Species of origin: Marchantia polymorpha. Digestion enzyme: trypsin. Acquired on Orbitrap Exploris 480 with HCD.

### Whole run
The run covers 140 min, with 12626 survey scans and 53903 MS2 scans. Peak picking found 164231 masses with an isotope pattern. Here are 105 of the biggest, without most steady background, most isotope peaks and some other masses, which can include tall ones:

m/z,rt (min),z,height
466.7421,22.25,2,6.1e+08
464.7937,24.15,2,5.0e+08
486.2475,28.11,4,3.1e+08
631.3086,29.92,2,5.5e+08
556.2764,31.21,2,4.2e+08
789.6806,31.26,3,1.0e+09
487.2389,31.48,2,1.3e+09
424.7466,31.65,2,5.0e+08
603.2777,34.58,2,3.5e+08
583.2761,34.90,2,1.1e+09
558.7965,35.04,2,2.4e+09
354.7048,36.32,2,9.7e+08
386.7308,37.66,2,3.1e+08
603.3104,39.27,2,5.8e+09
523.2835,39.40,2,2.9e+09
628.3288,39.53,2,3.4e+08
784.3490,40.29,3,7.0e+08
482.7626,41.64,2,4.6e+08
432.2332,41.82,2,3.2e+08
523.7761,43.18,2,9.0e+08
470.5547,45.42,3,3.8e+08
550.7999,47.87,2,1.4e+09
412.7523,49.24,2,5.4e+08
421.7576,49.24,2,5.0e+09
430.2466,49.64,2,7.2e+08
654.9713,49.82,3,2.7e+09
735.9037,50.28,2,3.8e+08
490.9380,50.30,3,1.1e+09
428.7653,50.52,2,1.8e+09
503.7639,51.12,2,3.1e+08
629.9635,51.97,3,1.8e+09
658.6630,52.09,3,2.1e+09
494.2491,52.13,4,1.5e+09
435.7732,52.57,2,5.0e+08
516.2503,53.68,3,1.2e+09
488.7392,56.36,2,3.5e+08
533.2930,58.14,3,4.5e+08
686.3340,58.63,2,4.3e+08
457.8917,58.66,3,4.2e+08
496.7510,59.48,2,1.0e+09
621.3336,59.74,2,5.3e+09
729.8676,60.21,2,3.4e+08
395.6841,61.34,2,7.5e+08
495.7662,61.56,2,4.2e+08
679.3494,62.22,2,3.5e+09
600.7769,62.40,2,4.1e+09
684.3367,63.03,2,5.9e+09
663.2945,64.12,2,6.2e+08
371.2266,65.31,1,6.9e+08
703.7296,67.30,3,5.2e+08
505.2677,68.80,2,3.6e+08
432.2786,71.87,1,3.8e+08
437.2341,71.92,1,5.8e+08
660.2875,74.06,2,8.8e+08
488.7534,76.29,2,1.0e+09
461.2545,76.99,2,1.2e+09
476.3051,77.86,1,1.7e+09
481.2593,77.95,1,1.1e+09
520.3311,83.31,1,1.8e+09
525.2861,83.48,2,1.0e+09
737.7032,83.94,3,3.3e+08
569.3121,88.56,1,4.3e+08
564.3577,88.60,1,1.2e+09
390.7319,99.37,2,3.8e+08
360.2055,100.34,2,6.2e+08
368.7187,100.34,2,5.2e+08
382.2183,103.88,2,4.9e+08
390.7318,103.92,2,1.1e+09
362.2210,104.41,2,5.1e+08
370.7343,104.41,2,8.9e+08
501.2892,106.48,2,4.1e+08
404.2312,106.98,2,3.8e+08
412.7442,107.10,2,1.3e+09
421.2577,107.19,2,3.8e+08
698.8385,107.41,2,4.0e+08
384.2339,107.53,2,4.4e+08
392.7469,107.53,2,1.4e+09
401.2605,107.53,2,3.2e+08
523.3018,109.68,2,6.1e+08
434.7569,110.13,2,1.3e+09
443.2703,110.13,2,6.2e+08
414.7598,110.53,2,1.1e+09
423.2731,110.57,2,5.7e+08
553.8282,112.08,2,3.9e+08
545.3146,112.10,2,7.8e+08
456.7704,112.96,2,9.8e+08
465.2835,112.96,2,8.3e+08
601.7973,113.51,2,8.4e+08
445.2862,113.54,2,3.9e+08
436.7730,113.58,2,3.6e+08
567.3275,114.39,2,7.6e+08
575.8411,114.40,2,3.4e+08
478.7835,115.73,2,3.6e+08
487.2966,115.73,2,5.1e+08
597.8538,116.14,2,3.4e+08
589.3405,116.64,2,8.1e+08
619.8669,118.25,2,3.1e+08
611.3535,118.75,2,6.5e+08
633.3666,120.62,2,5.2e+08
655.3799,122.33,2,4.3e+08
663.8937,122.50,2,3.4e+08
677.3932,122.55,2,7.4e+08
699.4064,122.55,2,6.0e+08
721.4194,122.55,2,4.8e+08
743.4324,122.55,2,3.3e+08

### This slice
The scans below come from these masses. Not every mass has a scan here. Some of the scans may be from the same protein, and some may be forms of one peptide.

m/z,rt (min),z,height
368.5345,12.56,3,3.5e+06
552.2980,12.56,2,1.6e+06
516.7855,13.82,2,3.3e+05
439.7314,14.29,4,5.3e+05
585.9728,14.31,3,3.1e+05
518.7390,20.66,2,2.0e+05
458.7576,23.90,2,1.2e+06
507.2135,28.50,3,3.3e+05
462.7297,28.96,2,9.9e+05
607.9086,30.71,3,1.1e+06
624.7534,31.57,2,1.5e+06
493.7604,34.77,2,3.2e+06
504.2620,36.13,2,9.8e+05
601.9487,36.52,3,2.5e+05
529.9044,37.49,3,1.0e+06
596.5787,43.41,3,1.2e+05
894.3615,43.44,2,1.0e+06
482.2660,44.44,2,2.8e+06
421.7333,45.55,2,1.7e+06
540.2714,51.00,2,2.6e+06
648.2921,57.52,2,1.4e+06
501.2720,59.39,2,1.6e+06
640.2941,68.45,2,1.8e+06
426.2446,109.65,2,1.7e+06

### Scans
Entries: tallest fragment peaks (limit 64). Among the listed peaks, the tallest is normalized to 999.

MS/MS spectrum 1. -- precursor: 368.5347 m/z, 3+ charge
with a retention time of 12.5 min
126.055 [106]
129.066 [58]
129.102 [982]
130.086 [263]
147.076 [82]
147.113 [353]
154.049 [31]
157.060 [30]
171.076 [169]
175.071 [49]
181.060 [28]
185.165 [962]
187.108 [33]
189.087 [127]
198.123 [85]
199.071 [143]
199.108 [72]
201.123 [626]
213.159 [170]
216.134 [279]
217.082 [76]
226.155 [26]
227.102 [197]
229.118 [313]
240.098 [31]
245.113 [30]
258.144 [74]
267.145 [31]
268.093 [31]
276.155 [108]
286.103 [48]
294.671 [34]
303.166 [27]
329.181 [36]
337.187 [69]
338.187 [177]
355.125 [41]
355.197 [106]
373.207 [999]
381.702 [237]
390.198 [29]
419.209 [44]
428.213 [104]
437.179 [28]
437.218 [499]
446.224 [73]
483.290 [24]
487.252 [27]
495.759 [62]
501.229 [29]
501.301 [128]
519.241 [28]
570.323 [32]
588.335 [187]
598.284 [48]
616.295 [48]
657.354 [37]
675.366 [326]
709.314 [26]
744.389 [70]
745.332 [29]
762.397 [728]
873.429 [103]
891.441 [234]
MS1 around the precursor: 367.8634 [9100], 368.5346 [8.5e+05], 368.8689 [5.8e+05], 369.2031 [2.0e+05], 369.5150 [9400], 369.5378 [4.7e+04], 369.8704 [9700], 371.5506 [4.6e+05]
Fragment assignments:
mz,ion
147.113,y_1 +K
276.155,y_2 +E
373.207,y_3 +P
187.108,y_3 2+
501.301,y_4 +K
588.335,y_5 +S
294.671,y_5 2+
675.366,y_6 +S
338.187,y_6 2+
762.397,y_7 +S
381.702,y_7 2+
891.441,y_8 +E
446.224,y_8 2+
495.759,y_9 2+ +V
213.159,b_2 +LV
129.102,y_1-H2O
130.086,y_1-NH3
258.144,y_2-H2O
355.197,y_3-H2O
483.290,y_4-H2O
570.323,y_5-H2O
657.354,y_6-H2O
329.181,y_6-H2O 2+
744.389,y_7-H2O
873.429,y_8-H2O
437.218,y_8-H2O 2+
185.165,a_2
147.076,int SS-CO
157.060,int SS-H2O
175.071,int SS
189.087,int ES-CO
198.123,int SK-H2O
199.071,int ES-H2O
199.108,int PE-CO
201.123,int VE-CO
216.134,int SK
217.082,int ES
226.155,int KP
227.102,int PE
229.118,int VE
303.166,int SSK
390.198,int SSSK
Call: LVESSSKPEK
Estimated probability: 99%
Source protein: Uncharacterized protein (AXG93_4278s1040, A0A176W3N4)

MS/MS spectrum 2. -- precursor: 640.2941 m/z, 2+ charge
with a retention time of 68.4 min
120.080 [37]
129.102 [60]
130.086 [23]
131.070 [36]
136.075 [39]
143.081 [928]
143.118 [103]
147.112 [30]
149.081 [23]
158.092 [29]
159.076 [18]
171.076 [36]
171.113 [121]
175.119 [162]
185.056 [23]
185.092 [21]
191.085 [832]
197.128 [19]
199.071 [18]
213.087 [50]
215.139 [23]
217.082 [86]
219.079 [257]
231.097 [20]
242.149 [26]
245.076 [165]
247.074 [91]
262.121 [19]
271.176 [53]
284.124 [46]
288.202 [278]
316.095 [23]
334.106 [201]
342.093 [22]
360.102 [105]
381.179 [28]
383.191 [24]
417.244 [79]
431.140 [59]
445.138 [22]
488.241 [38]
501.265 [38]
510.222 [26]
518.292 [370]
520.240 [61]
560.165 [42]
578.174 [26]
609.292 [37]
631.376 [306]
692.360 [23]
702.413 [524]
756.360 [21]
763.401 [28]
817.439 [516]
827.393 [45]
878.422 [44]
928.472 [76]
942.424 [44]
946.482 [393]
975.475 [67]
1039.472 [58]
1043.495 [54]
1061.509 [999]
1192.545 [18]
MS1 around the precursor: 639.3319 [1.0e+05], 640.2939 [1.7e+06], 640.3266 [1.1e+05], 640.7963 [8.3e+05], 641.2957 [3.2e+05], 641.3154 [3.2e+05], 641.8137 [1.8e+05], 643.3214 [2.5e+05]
Fragment assignments:
mz,ion
175.119,y_1 +R
288.202,y_2 +I
417.244,y_3 +E
518.292,y_4 +T
631.376,y_5 +I
702.413,y_6 +A
817.439,y_7 +D
946.482,y_8 +E
1061.509,y_9 +D
1192.545,y_10 +M
219.079,b_2 +SM
334.106,b_3 +D
578.174,b_5 +ED
158.092,y_1-NH3
271.176,y_2-NH3
501.265,y_4-NH3
928.472,y_8-H2O
1043.495,y_9-H2O
316.095,b_3-H2O
445.138,b_4-H2O
560.165,b_5-H2O
191.085,a_2
197.128,int IT-H2O
213.087,int TE-H2O
215.139,int IT
217.082,int DE-CO
231.097,int TE
245.076,int DE
247.074,int MD
342.093,int DED-H2O
360.102,int DED
431.140,int DEDA
Call: SMDEDAITEIR
Estimated probability: 99%
Source protein: Uncharacterized protein (AXG93_4278s1040, A0A176W3N4)

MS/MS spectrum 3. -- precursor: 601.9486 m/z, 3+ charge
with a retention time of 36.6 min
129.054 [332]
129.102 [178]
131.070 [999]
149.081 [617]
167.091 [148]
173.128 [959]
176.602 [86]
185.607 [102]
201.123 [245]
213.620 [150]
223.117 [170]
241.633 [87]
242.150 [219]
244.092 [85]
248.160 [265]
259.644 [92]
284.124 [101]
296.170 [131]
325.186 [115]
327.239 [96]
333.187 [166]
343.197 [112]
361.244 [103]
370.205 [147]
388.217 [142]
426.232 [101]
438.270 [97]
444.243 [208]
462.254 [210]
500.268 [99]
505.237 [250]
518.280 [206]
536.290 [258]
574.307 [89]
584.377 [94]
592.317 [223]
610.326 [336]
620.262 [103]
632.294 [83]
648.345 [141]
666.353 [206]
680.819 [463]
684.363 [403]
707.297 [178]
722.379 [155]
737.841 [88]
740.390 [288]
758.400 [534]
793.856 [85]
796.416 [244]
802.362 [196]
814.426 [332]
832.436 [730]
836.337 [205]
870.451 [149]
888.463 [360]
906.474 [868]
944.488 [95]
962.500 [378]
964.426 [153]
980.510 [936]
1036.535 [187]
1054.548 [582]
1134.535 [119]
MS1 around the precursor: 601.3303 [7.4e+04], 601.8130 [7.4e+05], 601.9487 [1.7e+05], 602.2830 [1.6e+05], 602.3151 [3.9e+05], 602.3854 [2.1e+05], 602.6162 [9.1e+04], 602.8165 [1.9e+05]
Fragment assignments:
mz,ion
333.187,y_3 +GTR
505.237,y_5 +GD
620.262,y_6 +N[Deamidated]
707.297,y_7 +S
836.337,y_8 +E
964.426,y_9 +K
1134.535,y_11 +GL
632.294,y_12 2+ +E
680.819,y_13 2+ +P
737.841,y_14 2+ +N
802.362,y_15 2+ +E
201.123,b_2 +TV
793.856,y_15-NH3 2+
173.128,a_2
284.124,int PEG
Call: TVENPEGLKESN[Deamidated]GDGTR
Estimated probability: 99%
Source protein: RRM domain-containing protein (AXG93_2121s1280, A0A176WBZ5)

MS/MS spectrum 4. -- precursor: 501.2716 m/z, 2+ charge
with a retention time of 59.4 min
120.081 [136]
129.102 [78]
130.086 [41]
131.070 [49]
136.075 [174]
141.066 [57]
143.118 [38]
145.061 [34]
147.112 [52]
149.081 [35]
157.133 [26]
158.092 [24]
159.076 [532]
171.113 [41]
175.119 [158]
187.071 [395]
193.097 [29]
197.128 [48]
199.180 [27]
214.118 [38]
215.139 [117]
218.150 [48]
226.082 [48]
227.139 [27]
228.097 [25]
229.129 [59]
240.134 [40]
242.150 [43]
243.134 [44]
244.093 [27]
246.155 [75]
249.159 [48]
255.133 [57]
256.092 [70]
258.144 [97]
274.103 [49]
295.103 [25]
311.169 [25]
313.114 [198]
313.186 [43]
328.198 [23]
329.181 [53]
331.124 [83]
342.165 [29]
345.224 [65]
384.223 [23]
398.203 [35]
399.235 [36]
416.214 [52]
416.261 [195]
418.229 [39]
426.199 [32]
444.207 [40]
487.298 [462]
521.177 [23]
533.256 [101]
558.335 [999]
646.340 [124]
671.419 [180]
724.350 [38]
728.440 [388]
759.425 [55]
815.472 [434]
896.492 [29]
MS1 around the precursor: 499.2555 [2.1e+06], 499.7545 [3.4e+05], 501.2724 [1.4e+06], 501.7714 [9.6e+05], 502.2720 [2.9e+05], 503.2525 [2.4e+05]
Fragment assignments:
mz,ion
175.119,y_1 +R
246.155,y_2 +A
345.224,y_3 +V
416.261,y_4 +A
487.298,y_5 +A
558.335,y_6 +A
671.419,y_7 +L
728.440,y_8 +G
815.472,y_9 +S
187.071,b_2 +DA
274.103,b_3 +S
331.124,b_4 +G
444.207,b_5 +L
158.092,y_1-NH3
229.129,y_2-NH3
328.198,y_3-NH3
399.235,y_4-NH3
256.092,b_3-H2O
313.114,b_4-H2O
426.199,b_5-H2O
159.076,a_2
416.214,a_5
143.118,int GL-CO
145.061,int SG
171.113,int GL
214.118,int AAA
240.134,int SGL-H2O
242.150,int GLA
258.144,int SGL
313.186,int GLAA
329.181,int ASGL
Call: DASGLAAAVAR
Estimated probability: 99%
Source protein: ENTH domain-containing protein (Mp_6g02740, A0AAF6BMV9)

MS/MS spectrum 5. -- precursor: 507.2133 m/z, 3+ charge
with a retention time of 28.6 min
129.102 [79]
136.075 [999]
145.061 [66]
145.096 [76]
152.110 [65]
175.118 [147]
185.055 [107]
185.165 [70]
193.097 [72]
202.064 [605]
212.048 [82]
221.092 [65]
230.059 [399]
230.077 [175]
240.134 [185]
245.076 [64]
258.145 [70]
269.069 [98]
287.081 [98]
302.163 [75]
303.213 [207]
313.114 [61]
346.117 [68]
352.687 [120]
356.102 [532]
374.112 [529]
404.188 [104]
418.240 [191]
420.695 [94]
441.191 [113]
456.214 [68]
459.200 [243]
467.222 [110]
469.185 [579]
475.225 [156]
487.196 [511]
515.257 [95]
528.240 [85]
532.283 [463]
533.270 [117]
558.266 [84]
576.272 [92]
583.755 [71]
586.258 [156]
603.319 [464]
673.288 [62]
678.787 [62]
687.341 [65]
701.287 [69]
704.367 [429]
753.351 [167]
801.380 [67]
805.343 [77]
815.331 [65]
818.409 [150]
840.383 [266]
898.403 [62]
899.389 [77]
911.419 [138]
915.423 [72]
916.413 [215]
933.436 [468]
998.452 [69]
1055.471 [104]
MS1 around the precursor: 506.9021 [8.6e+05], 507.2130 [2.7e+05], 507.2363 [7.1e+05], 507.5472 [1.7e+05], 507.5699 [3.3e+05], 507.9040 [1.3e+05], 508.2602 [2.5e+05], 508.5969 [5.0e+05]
Fragment assignments:
mz,ion
175.118,y_1 +R
418.240,y_3 +KD
533.270,y_4 +D
753.351,y_6 +GY
840.383,y_7 +S
420.695,y_7 2+
911.419,y_8 +A
456.214,y_8 2+
998.452,y_9 +S
1055.471,y_10 +G
528.240,y_10 2+
678.787,y_13 2+ +GDE
221.092,b_2 +YG
515.257,y_4-H2O
583.755,y_11-H2O 2+
193.097,a_2
136.075,immonium Y
Call: YGDEGSASGYDKDR
Estimated probability: 98%
Source protein: ENTH domain-containing protein (Mp_6g02740, A0AAF6BMV9)

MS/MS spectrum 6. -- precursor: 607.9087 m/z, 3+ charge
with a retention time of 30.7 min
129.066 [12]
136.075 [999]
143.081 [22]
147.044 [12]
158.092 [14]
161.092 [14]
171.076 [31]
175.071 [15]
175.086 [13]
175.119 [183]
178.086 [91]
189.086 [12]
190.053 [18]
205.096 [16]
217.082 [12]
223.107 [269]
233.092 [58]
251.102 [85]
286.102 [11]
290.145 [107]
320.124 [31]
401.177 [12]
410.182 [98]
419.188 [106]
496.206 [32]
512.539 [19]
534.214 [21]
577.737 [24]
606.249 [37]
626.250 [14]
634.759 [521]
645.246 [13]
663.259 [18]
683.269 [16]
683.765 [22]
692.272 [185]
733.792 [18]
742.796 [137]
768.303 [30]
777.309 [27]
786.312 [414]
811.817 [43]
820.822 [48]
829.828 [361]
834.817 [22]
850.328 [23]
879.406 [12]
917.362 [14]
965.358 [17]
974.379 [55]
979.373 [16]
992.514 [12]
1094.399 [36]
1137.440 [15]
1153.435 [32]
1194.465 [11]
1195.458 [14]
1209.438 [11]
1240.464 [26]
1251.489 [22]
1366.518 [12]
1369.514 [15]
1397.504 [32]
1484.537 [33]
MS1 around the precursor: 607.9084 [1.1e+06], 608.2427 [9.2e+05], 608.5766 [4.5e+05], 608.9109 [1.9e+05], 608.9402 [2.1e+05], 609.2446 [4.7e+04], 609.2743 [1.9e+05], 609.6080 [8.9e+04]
Fragment assignments:
mz,ion
175.119,y_1 +R
290.145,y_2 +D
419.188,y_3 +E
534.214,y_4 +D
663.259,y_5 +E
410.182,y_6 2+ +R
496.206,y_8 2+ +GD
577.737,y_9 2+ +Y
606.249,y_10 2+ +G
634.759,y_11 2+ +G
692.272,y_12 2+ +D
742.796,y_13 2+ +T
786.312,y_14 2+ +S
829.828,y_15 2+ +S
251.102,b_2 +YS
158.092,y_1-NH3
401.177,y_3-H2O
645.246,y_5-H2O
917.362,y_7-NH3
974.379,y_8-NH3
1137.440,y_9-NH3
1194.465,y_10-NH3
1251.489,y_11-NH3
626.250,y_11-NH3 2+
1366.518,y_12-NH3
683.269,y_12-H2O 2+
683.765,y_12-NH3 2+
733.792,y_13-H2O 2+
777.309,y_14-H2O 2+
820.822,y_15-H2O 2+
233.092,b_2-H2O
320.124,b_3-H2O
223.107,a_2
161.092,int ST-CO
171.076,int ST-H2O
175.071,int SS
189.086,int ST
217.082,int TD
136.075,immonium Y
Call: YSSTDGGYGDREDEDR
Estimated probability: 99%
Source protein: ENTH domain-containing protein (Mp_6g02740, A0AAF6BMV9)

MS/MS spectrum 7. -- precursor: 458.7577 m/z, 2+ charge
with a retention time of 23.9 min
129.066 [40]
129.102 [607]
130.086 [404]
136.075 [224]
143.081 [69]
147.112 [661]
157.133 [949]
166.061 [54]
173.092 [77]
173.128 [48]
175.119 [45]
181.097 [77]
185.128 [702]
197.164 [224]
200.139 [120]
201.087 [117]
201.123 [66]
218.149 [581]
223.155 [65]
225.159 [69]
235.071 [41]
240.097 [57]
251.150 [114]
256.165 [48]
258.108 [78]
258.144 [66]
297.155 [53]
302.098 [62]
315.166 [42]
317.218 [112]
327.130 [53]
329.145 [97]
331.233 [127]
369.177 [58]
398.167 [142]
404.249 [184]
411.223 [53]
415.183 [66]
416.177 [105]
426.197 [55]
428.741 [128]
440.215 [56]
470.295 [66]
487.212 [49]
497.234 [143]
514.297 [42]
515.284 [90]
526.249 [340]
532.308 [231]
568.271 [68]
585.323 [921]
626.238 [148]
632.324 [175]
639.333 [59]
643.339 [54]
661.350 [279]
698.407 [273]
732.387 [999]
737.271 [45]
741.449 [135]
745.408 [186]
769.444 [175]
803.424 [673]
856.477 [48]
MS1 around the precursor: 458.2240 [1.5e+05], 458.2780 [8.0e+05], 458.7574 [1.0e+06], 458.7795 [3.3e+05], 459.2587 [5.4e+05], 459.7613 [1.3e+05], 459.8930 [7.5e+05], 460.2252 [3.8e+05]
Fragment assignments:
mz,ion
147.112,y_1 +K
218.149,y_2 +A
317.218,y_3 +V
404.249,y_4 +S
532.308,y_5 +Q
661.350,y_6 +E
732.387,y_7 +A
803.424,y_8 +A
185.128,b_2 +LA
256.165,b_3 +A
129.102,y_1-H2O
130.086,y_1-NH3
200.139,y_2-H2O
201.123,y_2-NH3
514.297,y_5-H2O
515.284,y_5-NH3
258.144,y_5-NH3 2+
643.339,y_6-H2O
157.133,a_2
143.081,int AA
173.092,int AE-CO
201.087,int AE
240.097,int EQ-H2O
258.108,int EQ
297.155,int QSV-H2O
315.166,int QSV
329.145,int AEQ
416.177,int AEQS
Call: LAAEQSVAK
Estimated probability: 99%
Source protein: UDENN domain-containing protein (AXG93_223s1180, A0A176W741)

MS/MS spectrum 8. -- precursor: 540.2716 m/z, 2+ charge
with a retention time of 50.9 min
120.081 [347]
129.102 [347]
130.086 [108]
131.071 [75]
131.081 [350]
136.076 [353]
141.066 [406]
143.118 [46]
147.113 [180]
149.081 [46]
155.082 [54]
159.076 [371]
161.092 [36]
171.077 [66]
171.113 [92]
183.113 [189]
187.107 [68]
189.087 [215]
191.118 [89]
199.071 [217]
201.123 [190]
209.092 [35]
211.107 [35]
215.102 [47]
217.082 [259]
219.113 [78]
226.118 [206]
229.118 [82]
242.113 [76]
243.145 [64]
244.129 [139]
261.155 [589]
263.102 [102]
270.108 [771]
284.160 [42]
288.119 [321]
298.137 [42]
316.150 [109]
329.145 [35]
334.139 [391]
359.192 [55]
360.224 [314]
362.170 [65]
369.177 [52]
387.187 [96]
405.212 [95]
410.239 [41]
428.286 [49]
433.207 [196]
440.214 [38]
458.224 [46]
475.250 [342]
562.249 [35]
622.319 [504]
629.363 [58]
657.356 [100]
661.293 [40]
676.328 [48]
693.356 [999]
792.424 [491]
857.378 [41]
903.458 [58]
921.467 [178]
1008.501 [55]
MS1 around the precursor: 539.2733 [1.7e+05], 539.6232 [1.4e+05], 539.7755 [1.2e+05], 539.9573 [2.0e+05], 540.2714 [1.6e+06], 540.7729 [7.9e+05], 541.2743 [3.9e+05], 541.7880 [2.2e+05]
Fragment assignments:
mz,ion
147.113,y_1 +K
261.155,y_2 +N
360.224,y_3 +V
475.250,y_4 +D
622.319,y_5 +F
693.356,y_6 +A
792.424,y_7 +V
921.467,y_8 +E
1008.501,y_9 +S
159.076,b_2 +AS
288.119,b_3 +E
387.187,b_4 +V
458.224,b_5 +A
129.102,y_1-H2O
130.086,y_1-NH3
243.145,y_2-H2O
244.129,y_2-NH3
676.328,y_6-NH3
903.458,y_8-H2O
141.066,b_2-H2O
270.108,b_3-H2O
369.177,b_4-H2O
440.214,b_5-H2O
131.081,a_2
359.192,a_4
143.118,int VA-CO
171.113,int VA
187.107,int DV-CO
189.087,int SE-CO
191.118,int AF-CO
199.071,int SE-H2O
201.123,int EV-CO
211.107,int EV-H2O
215.102,int DV
217.082,int SE
219.113,int AF
229.118,int EV
263.102,int FD
298.137,int SEV-H2O
316.150,int SEV
329.145,int DVN
334.139,int AFD
362.170,int FDV
433.207,int VAFD
120.081,immonium F
Call: ASEVAFDVNK
Estimated probability: 99%
Source protein: SRP54-type proteins GTP-binding domain-containing protein (AXG93_2374s1200, A0A176WI44)

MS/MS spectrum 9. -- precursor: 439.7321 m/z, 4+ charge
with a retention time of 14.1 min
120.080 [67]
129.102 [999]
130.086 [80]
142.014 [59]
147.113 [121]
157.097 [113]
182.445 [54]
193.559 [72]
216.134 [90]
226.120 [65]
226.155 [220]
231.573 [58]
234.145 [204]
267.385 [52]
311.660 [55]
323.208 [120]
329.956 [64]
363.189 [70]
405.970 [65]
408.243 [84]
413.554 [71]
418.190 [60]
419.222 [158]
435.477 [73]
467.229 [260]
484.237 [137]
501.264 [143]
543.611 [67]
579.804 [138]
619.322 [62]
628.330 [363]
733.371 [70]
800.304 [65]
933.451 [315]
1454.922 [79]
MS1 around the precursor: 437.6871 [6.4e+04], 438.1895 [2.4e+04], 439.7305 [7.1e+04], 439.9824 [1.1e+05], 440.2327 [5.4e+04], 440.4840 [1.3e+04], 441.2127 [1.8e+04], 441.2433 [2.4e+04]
Fragment assignments:
mz,ion
147.113,y_1 +K
234.145,y_2 +S
363.189,y_3 +E
933.451,y_8
467.229,y_8 2+
579.804,y_10 2+ +PK
628.330,y_11 2+ +P
419.222,y_11 3+
501.264,b_5
129.102,y_1-H2O
130.086,y_1-NH3
216.134,y_2-H2O
619.322,y_11-H2O 2+
484.237,b_5-NH3
435.477,p-NH3 4+
157.097,int GV
226.155,int PK
323.208,int PPK
Call: KGVSEPPKPSKEEESK
Estimated probability: 90%
Source protein: SRP54-type proteins GTP-binding domain-containing protein (AXG93_2374s1200, A0A176WI44)

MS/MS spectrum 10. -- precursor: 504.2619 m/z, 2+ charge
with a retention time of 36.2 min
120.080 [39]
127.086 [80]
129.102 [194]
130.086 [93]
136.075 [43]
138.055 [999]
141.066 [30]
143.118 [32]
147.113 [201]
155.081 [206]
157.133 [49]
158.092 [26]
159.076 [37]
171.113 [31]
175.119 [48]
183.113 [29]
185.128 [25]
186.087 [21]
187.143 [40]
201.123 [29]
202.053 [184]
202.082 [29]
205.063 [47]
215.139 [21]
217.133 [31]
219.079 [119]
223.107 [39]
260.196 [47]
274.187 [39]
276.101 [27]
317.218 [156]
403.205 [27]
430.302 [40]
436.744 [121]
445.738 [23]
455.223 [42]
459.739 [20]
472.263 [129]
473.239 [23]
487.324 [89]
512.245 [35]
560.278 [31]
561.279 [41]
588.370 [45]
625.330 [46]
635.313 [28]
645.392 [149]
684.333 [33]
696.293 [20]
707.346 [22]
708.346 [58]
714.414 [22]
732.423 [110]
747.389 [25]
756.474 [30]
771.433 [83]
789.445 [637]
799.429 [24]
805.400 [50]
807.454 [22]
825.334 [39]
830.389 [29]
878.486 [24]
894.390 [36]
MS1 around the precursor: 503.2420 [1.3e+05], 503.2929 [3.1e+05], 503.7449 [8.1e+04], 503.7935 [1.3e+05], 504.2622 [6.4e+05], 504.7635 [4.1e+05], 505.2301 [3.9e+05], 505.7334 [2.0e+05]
Fragment assignments:
mz,ion
147.113,y_1 +K
260.196,y_2 +L
317.218,y_3 +G
430.302,y_4 +L
487.324,y_5 +G
588.370,y_6 +T
645.392,y_7 +G
732.423,y_8 +S
789.445,y_9 +G
219.079,b_2 +AM[Oxidation]
276.101,b_3 +G
129.102,y_1-H2O
130.086,y_1-NH3
714.414,y_8-H2O
771.433,y_9-H2O
459.739,y_10-H2O 2+
155.081,b_2-CH4SO
684.333,b_9-CH4SO
472.263,p-CH4SO 2+
202.082,int GSG
Call: AM[Oxidation]GSGTGLGLK
Estimated probability: 99%
Source protein: ENTH domain-containing protein (Mp_6g02740, A0AAF6BMV9)

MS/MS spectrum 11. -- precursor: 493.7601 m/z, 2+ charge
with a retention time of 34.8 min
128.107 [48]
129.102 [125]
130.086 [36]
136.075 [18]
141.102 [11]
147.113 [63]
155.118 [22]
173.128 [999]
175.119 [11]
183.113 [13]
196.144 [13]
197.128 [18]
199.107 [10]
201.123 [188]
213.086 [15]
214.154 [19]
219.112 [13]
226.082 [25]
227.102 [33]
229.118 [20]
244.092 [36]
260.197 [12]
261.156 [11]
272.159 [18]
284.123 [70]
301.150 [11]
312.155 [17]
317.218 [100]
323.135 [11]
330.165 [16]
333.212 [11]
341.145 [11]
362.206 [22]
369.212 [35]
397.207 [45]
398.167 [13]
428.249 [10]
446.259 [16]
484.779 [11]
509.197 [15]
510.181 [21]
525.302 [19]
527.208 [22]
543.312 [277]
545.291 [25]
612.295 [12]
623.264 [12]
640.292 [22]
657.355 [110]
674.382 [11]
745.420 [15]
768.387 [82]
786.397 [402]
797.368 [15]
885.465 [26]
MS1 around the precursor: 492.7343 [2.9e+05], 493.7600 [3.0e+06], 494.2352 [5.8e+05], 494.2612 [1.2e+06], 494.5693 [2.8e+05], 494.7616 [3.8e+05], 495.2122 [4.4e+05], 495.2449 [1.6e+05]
Compared with scan 3, the neutral mass is about 817.32 Da lighter. Recurring here: scan 3's b_2. Shifted by that mass, divided by the ion's charge: scan 3's y_9 to 147.113 (y_1 here), y_11 to 317.218 (y_3 here), y_13 2+ to 272.159 (y_5 2+ here).
Fragment assignments:
mz,ion
147.113,y_1 +K
260.197,y_2 +L
317.218,y_3 +G
446.259,y_4 +E
543.312,y_5 +P
272.159,y_5 2+
657.355,y_6 +N
786.397,y_7 +E
885.465,y_8 +V
201.123,b_2 +TV
330.165,b_3 +E
129.102,y_1-H2O
130.086,y_1-NH3
428.249,y_4-H2O
525.302,y_5-H2O
768.387,y_7-H2O
183.113,b_2-H2O
312.155,b_3-H2O
173.128,a_2
199.107,int PE-CO
226.082,int EN-H2O
227.102,int PE
229.118,int VE
244.092,int EN
284.123,int PEG
323.135,int ENP-H2O
341.145,int ENP
397.207,int PEGL
398.167,int NPEG
Call: TVENPEGLK
Estimated probability: 99%
Source protein: RRM domain-containing protein (AXG93_2121s1280, A0A176WBZ5)

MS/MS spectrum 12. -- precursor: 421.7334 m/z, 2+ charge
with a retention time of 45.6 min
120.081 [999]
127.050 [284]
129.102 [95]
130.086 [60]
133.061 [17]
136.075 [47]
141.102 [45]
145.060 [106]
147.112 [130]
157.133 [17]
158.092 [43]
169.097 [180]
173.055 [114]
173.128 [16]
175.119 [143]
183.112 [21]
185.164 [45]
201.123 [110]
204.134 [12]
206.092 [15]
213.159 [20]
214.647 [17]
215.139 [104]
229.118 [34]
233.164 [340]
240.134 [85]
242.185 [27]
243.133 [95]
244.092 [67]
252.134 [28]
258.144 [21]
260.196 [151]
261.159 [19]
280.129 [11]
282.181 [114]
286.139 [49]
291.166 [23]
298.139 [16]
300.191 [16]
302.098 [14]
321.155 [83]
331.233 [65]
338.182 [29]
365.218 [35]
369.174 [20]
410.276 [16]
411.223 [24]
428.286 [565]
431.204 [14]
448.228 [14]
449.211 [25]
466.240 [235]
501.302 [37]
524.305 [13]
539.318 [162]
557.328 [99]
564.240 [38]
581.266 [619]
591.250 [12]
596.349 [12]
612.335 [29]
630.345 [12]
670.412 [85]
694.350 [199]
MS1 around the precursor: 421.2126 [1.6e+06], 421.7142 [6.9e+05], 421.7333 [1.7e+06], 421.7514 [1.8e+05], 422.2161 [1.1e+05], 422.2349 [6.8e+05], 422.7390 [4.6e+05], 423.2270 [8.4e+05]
Fragment assignments:
mz,ion
147.112,y_1 +K
260.196,y_2 +L
331.233,y_3 +A
428.286,y_4 +P
214.647,y_4 2+
557.328,y_5 +E
670.412,y_6 +L
173.055,b_2 +GD
286.139,b_3 +L
129.102,y_1-H2O
130.086,y_1-NH3
242.185,y_2-H2O
410.276,y_4-H2O
539.318,y_5-H2O
145.060,a_2
258.144,a_3
280.129,int EPA-H2O
282.181,int PAL
298.139,int EPA
411.223,int LEPA
Call: GDLEPALK
Estimated probability: 98%
Source protein: SRP54-type proteins GTP-binding domain-containing protein (AXG93_2374s1200, A0A176WI44)

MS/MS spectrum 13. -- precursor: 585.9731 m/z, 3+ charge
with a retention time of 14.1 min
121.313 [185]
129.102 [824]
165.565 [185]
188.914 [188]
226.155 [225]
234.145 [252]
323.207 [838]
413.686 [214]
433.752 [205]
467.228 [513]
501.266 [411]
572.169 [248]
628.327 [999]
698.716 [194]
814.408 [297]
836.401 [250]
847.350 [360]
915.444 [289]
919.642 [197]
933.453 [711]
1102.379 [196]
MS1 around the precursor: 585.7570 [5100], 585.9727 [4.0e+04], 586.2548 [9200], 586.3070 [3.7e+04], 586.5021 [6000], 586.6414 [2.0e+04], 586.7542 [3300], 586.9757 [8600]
Same neutral mass as scan 9, in a different charge state and at about the same time. Recurring here: scan 9's b_5, y_2, y_8, y_8 2+ and y_11 2+.
Fragment assignments:
mz,ion
234.145,y_2 +SK
836.401,y_7
933.453,y_8 +P
467.228,y_8 2+
628.327,y_11 2+ +PPK
814.408,y_15 2+
501.266,b_5
129.102,y_1-H2O
915.444,y_8-H2O
226.155,int PK
323.207,int PPK
Call: KGVSEPPKPSKEEESK
Estimated probability: 90%
Source protein: SRP54-type proteins GTP-binding domain-containing protein (AXG93_2374s1200, A0A176WI44)

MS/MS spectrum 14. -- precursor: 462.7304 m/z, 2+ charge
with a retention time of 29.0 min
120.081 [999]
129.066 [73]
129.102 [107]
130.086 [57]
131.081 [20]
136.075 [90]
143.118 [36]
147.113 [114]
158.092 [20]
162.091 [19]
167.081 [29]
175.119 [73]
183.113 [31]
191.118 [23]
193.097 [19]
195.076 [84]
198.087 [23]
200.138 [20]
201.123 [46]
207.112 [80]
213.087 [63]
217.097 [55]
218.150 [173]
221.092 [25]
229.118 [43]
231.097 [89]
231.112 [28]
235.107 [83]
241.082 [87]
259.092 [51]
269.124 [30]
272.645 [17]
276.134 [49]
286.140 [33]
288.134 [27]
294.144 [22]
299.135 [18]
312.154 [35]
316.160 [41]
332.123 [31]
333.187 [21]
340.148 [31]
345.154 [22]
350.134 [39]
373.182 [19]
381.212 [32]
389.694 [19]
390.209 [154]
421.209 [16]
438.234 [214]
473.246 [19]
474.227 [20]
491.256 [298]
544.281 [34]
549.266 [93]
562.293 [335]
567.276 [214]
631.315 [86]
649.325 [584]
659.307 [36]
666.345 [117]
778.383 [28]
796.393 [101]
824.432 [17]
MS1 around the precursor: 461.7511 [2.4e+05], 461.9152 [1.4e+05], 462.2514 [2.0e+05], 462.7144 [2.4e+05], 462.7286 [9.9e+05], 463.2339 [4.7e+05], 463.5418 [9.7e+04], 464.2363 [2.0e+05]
Fragment assignments:
mz,ion
175.119,y_1 +R
333.187,y_3 +SA
390.209,y_4 +G
491.256,y_5 +T
562.293,y_6 +A
649.325,y_7 +S
796.393,y_8 +F
129.066,b_2 +GA
276.134,b_3 +F
158.092,y_1-NH3
316.160,y_3-NH3
373.182,y_4-NH3
473.246,y_5-H2O
474.227,y_5-NH3
544.281,y_6-H2O
272.645,y_6-H2O 2+
631.315,y_7-H2O
778.383,y_8-H2O
389.694,y_8-H2O 2+
345.154,b_4-H2O
207.112,int FS-CO
217.097,int FS-H2O
235.107,int FS
120.081,immonium F
Call: GAFSATGSAR
Estimated probability: 99%
Source protein: ENTH domain-containing protein (Mp_6g02740, A0AAF6BMV9)

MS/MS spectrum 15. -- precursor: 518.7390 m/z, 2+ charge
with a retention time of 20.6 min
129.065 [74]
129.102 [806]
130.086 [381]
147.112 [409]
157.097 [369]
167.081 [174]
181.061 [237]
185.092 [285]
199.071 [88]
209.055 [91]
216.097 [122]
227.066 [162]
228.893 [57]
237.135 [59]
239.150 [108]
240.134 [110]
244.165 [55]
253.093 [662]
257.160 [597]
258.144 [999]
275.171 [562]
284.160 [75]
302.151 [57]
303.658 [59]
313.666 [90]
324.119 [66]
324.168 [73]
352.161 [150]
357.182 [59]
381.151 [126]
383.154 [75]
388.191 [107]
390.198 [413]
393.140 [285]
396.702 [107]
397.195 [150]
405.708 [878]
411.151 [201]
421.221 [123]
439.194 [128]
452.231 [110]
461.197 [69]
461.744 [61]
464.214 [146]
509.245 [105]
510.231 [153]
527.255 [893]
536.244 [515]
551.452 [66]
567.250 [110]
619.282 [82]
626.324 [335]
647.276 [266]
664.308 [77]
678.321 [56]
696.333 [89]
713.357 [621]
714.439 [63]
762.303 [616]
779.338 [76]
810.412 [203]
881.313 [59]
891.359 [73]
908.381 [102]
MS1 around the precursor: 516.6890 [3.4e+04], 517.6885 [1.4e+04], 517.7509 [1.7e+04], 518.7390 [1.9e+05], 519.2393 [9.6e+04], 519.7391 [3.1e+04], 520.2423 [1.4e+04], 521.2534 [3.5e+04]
Fragment assignments:
mz,ion
147.112,y_1 +K
275.171,y_2 +Q
390.198,y_3 +D
527.255,y_4 +H
626.324,y_5 +V
313.666,y_5 2+
713.357,y_6 +S
357.182,y_6 2+
810.412,y_7 +P
405.708,y_7 2+
227.066,b_2 +[Gln->pyro-Glu]-QD
324.119,b_3 +P
411.151,b_4 +S
647.276,b_6 +VH
762.303,b_7 +D
129.102,y_1-H2O
130.086,y_1-NH3
257.160,y_2-H2O
258.144,y_2-NH3
509.245,y_4-H2O
696.333,y_6-NH3
396.702,y_7-H2O 2+
397.195,y_7-NH3 2+
209.055,b_2-H2O
393.140,b_4-H2O
199.071,a_2
383.154,a_4
619.282,a_6
157.097,int PS-CO
167.081,int PS-H2O
185.092,int PS
237.135,int VH
253.093,int HD
284.160,int PSV
324.168,int SVH
352.161,int VHD
381.151,int HDQ
421.221,int PSVH
439.194,int SVHD
536.244,int PSVHD
664.308,int PSVHDQ
Call: [Gln->pyro-Glu]-QDPSVHDQK
Estimated probability: 99%
Source protein: Uncharacterized protein (AXG93_4278s1040, A0A176W3N4)

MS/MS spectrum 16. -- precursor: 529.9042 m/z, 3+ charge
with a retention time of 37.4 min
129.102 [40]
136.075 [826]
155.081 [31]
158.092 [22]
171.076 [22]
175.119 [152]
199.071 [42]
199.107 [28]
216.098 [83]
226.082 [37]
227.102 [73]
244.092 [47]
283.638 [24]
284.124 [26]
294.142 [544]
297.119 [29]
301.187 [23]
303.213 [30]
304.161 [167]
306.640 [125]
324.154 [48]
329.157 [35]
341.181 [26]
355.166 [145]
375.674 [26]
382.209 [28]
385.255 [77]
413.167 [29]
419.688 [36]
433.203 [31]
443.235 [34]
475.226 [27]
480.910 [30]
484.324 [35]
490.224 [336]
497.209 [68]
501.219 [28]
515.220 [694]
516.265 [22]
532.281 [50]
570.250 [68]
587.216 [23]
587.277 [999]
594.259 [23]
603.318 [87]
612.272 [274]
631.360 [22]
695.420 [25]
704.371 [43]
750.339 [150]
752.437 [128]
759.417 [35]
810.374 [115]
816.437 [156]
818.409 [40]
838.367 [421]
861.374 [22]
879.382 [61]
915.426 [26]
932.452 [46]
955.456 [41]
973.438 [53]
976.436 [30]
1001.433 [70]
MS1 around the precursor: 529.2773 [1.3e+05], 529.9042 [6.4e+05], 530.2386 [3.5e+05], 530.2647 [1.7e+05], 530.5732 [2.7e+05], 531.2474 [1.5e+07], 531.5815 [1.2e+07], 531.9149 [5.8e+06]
Fragment assignments:
mz,ion
175.119,y_1 +R
304.161,y_2 +E
433.203,y_3 +E
490.224,y_4 +G
587.277,y_5 +P
294.142,y_5 2+
750.339,y_6 +Y
375.674,y_6 2+
879.382,y_7 +E
976.436,y_8 +P
515.220,b_5
612.272,b_6 +P
306.640,b_6 2+
355.166,b_7 2+ +P
838.367,b_8 +E
419.688,b_8 2+
1001.433,b_9 +Y
501.219,b_9 2+
158.092,y_1-NH3
570.250,y_5-NH3
861.374,y_7-H2O
497.209,b_5-H2O
594.259,b_6-H2O
810.374,a_8
973.438,a_9
155.081,int PG
199.107,int PE-CO
227.102,int PE
284.124,int PGE
324.154,int PPE
329.157,int DRG
413.167,int PGEE
136.075,immonium Y
Call: ADRGDPPEYPGEER
Estimated probability: 99%
Source protein: ENTH domain-containing protein (Mp_6g02740, A0AAF6BMV9)

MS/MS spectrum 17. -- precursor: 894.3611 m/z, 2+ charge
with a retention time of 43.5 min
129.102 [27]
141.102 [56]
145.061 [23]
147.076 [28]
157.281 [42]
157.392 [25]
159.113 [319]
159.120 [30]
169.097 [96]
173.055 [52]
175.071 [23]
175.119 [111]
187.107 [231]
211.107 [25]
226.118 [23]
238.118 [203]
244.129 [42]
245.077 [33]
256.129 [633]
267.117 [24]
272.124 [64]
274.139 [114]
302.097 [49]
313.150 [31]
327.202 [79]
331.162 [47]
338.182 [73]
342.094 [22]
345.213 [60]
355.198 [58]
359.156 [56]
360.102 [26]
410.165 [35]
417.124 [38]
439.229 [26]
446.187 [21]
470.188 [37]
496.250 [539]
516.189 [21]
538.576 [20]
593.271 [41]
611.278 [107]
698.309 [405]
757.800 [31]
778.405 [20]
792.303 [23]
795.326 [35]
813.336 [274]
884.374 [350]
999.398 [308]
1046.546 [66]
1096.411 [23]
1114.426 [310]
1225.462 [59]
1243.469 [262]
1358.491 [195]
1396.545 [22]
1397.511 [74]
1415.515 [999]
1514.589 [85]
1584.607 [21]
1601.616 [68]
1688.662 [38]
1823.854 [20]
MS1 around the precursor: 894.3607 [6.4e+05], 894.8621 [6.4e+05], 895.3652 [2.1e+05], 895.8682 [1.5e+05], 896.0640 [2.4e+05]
Fragment assignments:
mz,ion
175.119,y_1 +R
338.182,y_2 +Y
439.229,y_3 +T
496.250,y_4 +G
611.278,y_5 +N[Deamidated]
698.309,y_6 +S
813.336,y_7 +D
884.374,y_8 +A
999.398,y_9 +D
1114.426,y_10 +D
1243.469,y_11 +E
1358.491,y_12 +D
1415.515,y_13 +G
1514.589,y_14 +V
757.800,y_14 2+
1601.616,y_15 +S
1688.662,y_16 +S
187.107,b_2 +VS
274.139,b_3 +S
593.271,y_5-H2O
795.326,y_7-H2O
1096.411,y_10-H2O
1225.462,y_11-H2O
1397.511,y_13-H2O
792.303,y_15-H2O 2+
169.097,b_2-H2O
256.129,b_3-H2O
355.198,b_4-H2O
159.113,a_2
145.061,int GD-CO
147.076,int SS-CO
173.055,int GD
175.071,int SS
226.118,int SVG-H2O
244.129,int SVG
245.077,int DE
272.124,int VGD
302.097,int GDE
331.162,int SSVG
342.094,int DED-H2O
359.156,int SVGD
360.102,int DED
417.124,int GDED
Call: VSSVGDEDDADSN[Deamidated]GTYR
Estimated probability: 99%
Source protein: SRP54-type proteins GTP-binding domain-containing protein (AXG93_2374s1200, A0A176WI44)

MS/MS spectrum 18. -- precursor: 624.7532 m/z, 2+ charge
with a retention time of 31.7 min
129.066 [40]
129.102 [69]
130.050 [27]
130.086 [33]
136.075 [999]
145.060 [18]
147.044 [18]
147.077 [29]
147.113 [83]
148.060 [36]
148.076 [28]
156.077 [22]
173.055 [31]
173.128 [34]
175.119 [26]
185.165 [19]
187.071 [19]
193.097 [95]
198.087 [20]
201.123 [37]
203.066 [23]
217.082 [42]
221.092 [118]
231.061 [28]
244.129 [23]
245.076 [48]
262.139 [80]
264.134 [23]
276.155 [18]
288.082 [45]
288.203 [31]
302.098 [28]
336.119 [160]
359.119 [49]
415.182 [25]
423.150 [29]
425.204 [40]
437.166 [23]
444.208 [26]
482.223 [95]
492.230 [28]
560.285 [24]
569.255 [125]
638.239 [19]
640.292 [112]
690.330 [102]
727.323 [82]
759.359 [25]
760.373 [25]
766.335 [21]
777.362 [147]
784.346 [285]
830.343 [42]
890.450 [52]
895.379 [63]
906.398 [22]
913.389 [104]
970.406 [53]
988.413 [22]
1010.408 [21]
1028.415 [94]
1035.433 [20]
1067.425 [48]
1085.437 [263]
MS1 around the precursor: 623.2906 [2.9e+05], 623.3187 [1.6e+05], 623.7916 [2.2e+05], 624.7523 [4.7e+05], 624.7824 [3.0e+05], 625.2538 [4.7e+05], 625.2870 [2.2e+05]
Compared with scan 5, this peptide measures about 271.13 Da lighter. Shared peaks include that scan's b_2. Moved by the same mass: scan 5's y_3 to 147.113 (y_1 here), y_4 to 262.139 (y_2 here), y_6 to 482.223 (y_4 here), y_7 to 569.255 (y_5 here), y_8 to 640.292 (y_6 here).
Fragment assignments:
mz,ion
147.113,y_1 +K
262.139,y_2 +D
425.204,y_3 +Y
482.223,y_4 +G
569.255,y_5 +S
640.292,y_6 +A
727.323,y_7 +S
784.346,y_8 +G
913.389,y_9 +E
1028.415,y_10 +D
1085.437,y_11 +G
221.092,b_2 +YG
336.119,b_3 +D
129.102,y_1-H2O
130.086,y_1-NH3
244.129,y_2-H2O
766.335,y_8-H2O
895.379,y_9-H2O
1010.408,y_10-H2O
1067.425,y_11-H2O
193.097,a_2
145.060,int GS
173.055,int GD
187.071,int EG
217.082,int DE-CO
245.076,int DE
302.098,int GDE
359.119,int GDEG
423.150,int SGYD
136.075,immonium Y
Call: YGDEGSASGYDK
Estimated probability: 99%
Source protein: ENTH domain-containing protein (Mp_6g02740, A0AAF6BMV9)

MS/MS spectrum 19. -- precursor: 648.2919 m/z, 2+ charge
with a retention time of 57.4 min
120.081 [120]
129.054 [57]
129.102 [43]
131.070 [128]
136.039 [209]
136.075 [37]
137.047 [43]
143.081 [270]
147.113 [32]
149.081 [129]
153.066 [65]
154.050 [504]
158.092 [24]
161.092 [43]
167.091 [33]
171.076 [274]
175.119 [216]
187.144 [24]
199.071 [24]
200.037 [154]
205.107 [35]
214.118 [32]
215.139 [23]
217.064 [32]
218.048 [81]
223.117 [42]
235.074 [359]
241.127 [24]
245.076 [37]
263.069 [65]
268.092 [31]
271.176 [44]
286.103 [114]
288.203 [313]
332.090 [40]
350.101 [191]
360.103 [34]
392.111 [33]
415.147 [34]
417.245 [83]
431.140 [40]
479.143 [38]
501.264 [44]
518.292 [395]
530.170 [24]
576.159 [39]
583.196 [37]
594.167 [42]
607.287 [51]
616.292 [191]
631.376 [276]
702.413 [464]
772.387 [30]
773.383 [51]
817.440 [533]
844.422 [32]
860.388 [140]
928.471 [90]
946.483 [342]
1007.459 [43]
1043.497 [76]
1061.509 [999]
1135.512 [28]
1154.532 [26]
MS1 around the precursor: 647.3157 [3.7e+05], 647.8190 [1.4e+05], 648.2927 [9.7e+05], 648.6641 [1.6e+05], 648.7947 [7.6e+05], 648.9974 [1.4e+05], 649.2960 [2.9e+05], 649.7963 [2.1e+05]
Compared with scan 2, this peptide measures about 16.00 Da heavier. Recurring here: scan 2's y_2, y_3, y_4, y_5, y_6, y_7, y_8 and y_9. Shifted by that mass: that scan's b_2 to 235.074, b_3 to 350.101, b_5 to 594.167.
Fragment assignments:
mz,ion
175.119,y_1 +R
288.203,y_2 +I
417.245,y_3 +E
518.292,y_4 +T
631.376,y_5 +I
702.413,y_6 +A
817.440,y_7 +D
946.483,y_8 +E
1061.509,y_9 +D
235.074,b_2 +SM[Oxidation]
350.101,b_3 +D
479.143,b_4 +E
594.167,b_5 +D
158.092,y_1-NH3
271.176,y_2-NH3
501.264,y_4-NH3
928.471,y_8-H2O
1043.497,y_9-H2O
171.076,b_2-CH4SO
217.064,b_2-H2O
286.103,b_3-CH4SO
332.090,b_3-H2O
415.147,b_4-CH4SO
530.170,b_5-CH4SO
576.159,b_5-H2O
616.292,p-CH4SO 2+
187.144,int IT-CO
215.139,int IT
245.076,int DE
263.069,int M[Oxidation]D
360.103,int DED
392.111,int M[Oxidation]DE
431.140,int DEDA
Call: SM[Oxidation]DEDAITEIR
Estimated probability: 99%
Source protein: Uncharacterized protein (AXG93_4278s1040, A0A176W3N4)

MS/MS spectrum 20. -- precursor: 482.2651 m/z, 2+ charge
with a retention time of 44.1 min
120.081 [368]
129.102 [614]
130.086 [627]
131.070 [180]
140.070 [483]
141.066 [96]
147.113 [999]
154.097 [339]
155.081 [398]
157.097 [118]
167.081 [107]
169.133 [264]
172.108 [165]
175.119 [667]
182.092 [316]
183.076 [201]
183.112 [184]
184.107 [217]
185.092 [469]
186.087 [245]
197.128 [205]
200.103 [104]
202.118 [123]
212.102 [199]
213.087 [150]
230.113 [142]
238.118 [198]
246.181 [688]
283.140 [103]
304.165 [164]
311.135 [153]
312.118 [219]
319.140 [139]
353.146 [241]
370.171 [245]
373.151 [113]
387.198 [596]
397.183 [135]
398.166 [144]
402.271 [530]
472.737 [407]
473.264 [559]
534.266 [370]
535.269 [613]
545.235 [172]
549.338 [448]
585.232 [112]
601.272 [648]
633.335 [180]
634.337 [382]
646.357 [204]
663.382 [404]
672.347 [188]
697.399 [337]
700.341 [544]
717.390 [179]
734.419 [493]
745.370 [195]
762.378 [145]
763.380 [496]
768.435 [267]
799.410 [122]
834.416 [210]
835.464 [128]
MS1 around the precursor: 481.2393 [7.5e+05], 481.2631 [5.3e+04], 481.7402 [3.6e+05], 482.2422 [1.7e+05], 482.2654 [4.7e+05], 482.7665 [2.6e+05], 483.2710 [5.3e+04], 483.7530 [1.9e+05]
Fragment assignments:
mz,ion
147.113,y_1 +K
246.181,y_2 +V
402.271,y_4 +GV
549.338,y_5 +F
663.382,y_6 +N
734.419,y_7 +A
835.464,y_8 +T
230.113,b_2 +QT
129.102,y_1-H2O
130.086,y_1-NH3
646.357,y_6-NH3
717.390,y_7-NH3
212.102,b_2-H2O
213.087,b_2-NH3
283.140,b_3-H2O
397.183,b_4-H2O
398.166,b_4-NH3
545.235,b_5-NH3
601.272,b_6-H2O
700.341,b_7-H2O
799.410,b_8-H2O
202.118,a_2
473.264,p-H2O 2+
157.097,int GV
186.087,int AN
304.165,int FGV
319.140,int NFG
120.081,immonium F
Call: QTANFGVVK
Estimated probability: 99%
Source protein: SRP54-type proteins GTP-binding domain-containing protein (AXG93_2374s1200, A0A176WI44)
Probably co-isolated: QAEVFPDR, 2+, precursor 481.24. Ions: y_1 175.119, b_2 200.103, y_3 387.198, y_4 534.266, y_5 633.335, y_6 762.378

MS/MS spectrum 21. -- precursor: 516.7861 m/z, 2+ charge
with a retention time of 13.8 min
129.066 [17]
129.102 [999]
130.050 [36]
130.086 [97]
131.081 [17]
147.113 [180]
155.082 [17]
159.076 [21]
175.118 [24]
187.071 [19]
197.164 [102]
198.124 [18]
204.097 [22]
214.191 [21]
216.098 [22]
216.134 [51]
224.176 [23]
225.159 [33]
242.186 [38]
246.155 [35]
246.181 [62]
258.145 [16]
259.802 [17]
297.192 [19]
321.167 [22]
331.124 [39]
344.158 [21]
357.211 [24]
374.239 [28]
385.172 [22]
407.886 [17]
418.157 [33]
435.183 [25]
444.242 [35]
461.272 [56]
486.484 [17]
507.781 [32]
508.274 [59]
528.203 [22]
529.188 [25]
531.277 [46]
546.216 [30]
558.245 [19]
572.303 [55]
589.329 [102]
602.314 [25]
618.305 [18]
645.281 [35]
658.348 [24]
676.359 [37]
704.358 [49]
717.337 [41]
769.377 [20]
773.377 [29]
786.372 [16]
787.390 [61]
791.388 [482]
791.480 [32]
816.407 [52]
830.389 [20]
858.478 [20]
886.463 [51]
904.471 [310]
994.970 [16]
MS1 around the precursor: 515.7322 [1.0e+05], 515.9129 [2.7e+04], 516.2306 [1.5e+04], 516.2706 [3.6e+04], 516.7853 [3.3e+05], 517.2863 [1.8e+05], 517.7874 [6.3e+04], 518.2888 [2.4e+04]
Fragment assignments:
mz,ion
147.113,y_1 +K
246.181,y_2 +V
374.239,y_3 +Q
461.272,y_4 +S
589.329,y_5 +Q
704.358,y_6 +D
791.388,y_7 +S
904.471,y_8 +L
242.186,b_2 +KL
444.242,b_4 +SD
572.303,b_5 +Q
787.390,b_7 +SQ
886.463,b_8 +V
129.102,y_1-H2O
130.086,y_1-NH3
357.211,y_3-NH3
773.377,y_7-H2O
224.176,b_2-H2O
225.159,b_2-NH3
321.167,b_6-H2O 2+
769.377,b_7-H2O
214.191,a_2
507.781,p-H2O 2+
508.274,p-NH3 2+
216.098,int QS
331.124,int SDQ
344.158,int QSQ
418.157,int SDQS
Call: KLSDQSQVK
Estimated probability: 99%
Source protein: SRP54-type proteins GTP-binding domain-containing protein (AXG93_2374s1200, A0A176WI44)

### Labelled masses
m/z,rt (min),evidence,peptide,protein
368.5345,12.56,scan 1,LVESSSKPEK,Uncharacterized protein (A0A176W3N4)
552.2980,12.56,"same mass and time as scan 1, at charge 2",LVESSSKPEK,Uncharacterized protein (A0A176W3N4)
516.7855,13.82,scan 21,KLSDQSQVK,SRP54-type proteins GTP-binding domain-containing protein (A0A176WI44)
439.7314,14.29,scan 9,KGVSEPPKPSKEEESK,SRP54-type proteins GTP-binding domain-containing protein (A0A176WI44)
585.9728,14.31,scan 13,KGVSEPPKPSKEEESK,SRP54-type proteins GTP-binding domain-containing protein (A0A176WI44)
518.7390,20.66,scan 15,[Gln->pyro-Glu]-QDPSVHDQK,Uncharacterized protein (A0A176W3N4)
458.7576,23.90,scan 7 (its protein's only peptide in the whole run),LAAEQSVAK,UDENN domain-containing protein (A0A176W741) (rests on one peptide)
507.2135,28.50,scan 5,YGDEGSASGYDKDR,ENTH domain-containing protein (A0AAF6BMV9)
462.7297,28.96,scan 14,GAFSATGSAR,ENTH domain-containing protein (A0AAF6BMV9)
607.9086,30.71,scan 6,YSSTDGGYGDREDEDR,ENTH domain-containing protein (A0AAF6BMV9)
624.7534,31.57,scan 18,YGDEGSASGYDK,ENTH domain-containing protein (A0AAF6BMV9)
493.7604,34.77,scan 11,TVENPEGLK,RRM domain-containing protein (A0A176WBZ5)
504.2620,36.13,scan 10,AM[Oxidation]GSGTGLGLK,ENTH domain-containing protein (A0AAF6BMV9)
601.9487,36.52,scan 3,TVENPEGLKESN[Deamidated]GDGTR,RRM domain-containing protein (A0A176WBZ5)
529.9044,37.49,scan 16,ADRGDPPEYPGEER,ENTH domain-containing protein (A0AAF6BMV9)
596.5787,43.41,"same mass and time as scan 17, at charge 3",VSSVGDEDDADSN[Deamidated]GTYR,SRP54-type proteins GTP-binding domain-containing protein (A0A176WI44)
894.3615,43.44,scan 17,VSSVGDEDDADSN[Deamidated]GTYR,SRP54-type proteins GTP-binding domain-containing protein (A0A176WI44)
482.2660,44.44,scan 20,QTANFGVVK,SRP54-type proteins GTP-binding domain-containing protein (A0A176WI44)
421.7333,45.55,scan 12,GDLEPALK,SRP54-type proteins GTP-binding domain-containing protein (A0A176WI44)
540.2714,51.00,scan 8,ASEVAFDVNK,SRP54-type proteins GTP-binding domain-containing protein (A0A176WI44)
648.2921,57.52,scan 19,SM[Oxidation]DEDAITEIR,Uncharacterized protein (A0A176W3N4)
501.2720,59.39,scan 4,DASGLAAAVAR,ENTH domain-containing protein (A0AAF6BMV9)
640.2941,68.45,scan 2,SMDEDAITEIR,Uncharacterized protein (A0A176W3N4)
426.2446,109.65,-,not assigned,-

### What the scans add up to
- Scans 1, 2, 15 and 19: 3 peptides of Uncharacterized protein (AXG93_4278s1040, A0A176W3N4). These scans cover residues 853-863, 967-976 and 980-988 of its 1004 residues.
- Scans 3 and 11: 2 peptides of RRM domain-containing protein (AXG93_2121s1280, A0A176WBZ5). These scans cover residues 12-28 of its 680 residues.
- Scans 4, 5, 6, 10, 14, 16 and 18: 7 peptides of ENTH domain-containing protein (Mp_6g02740, A0AAF6BMV9). These scans cover residues 176-191, 267-280, 300-324, 376-385 and 711-721 of its 863 residues.
- Scans 8, 9, 12, 13, 17, 20 and 21: 6 peptides of SRP54-type proteins GTP-binding domain-containing protein (AXG93_2374s1200, A0A176WI44). These scans cover residues 133-141, 148-156, 165-181, 229-238, 250-265 and 353-360 of its 641 residues.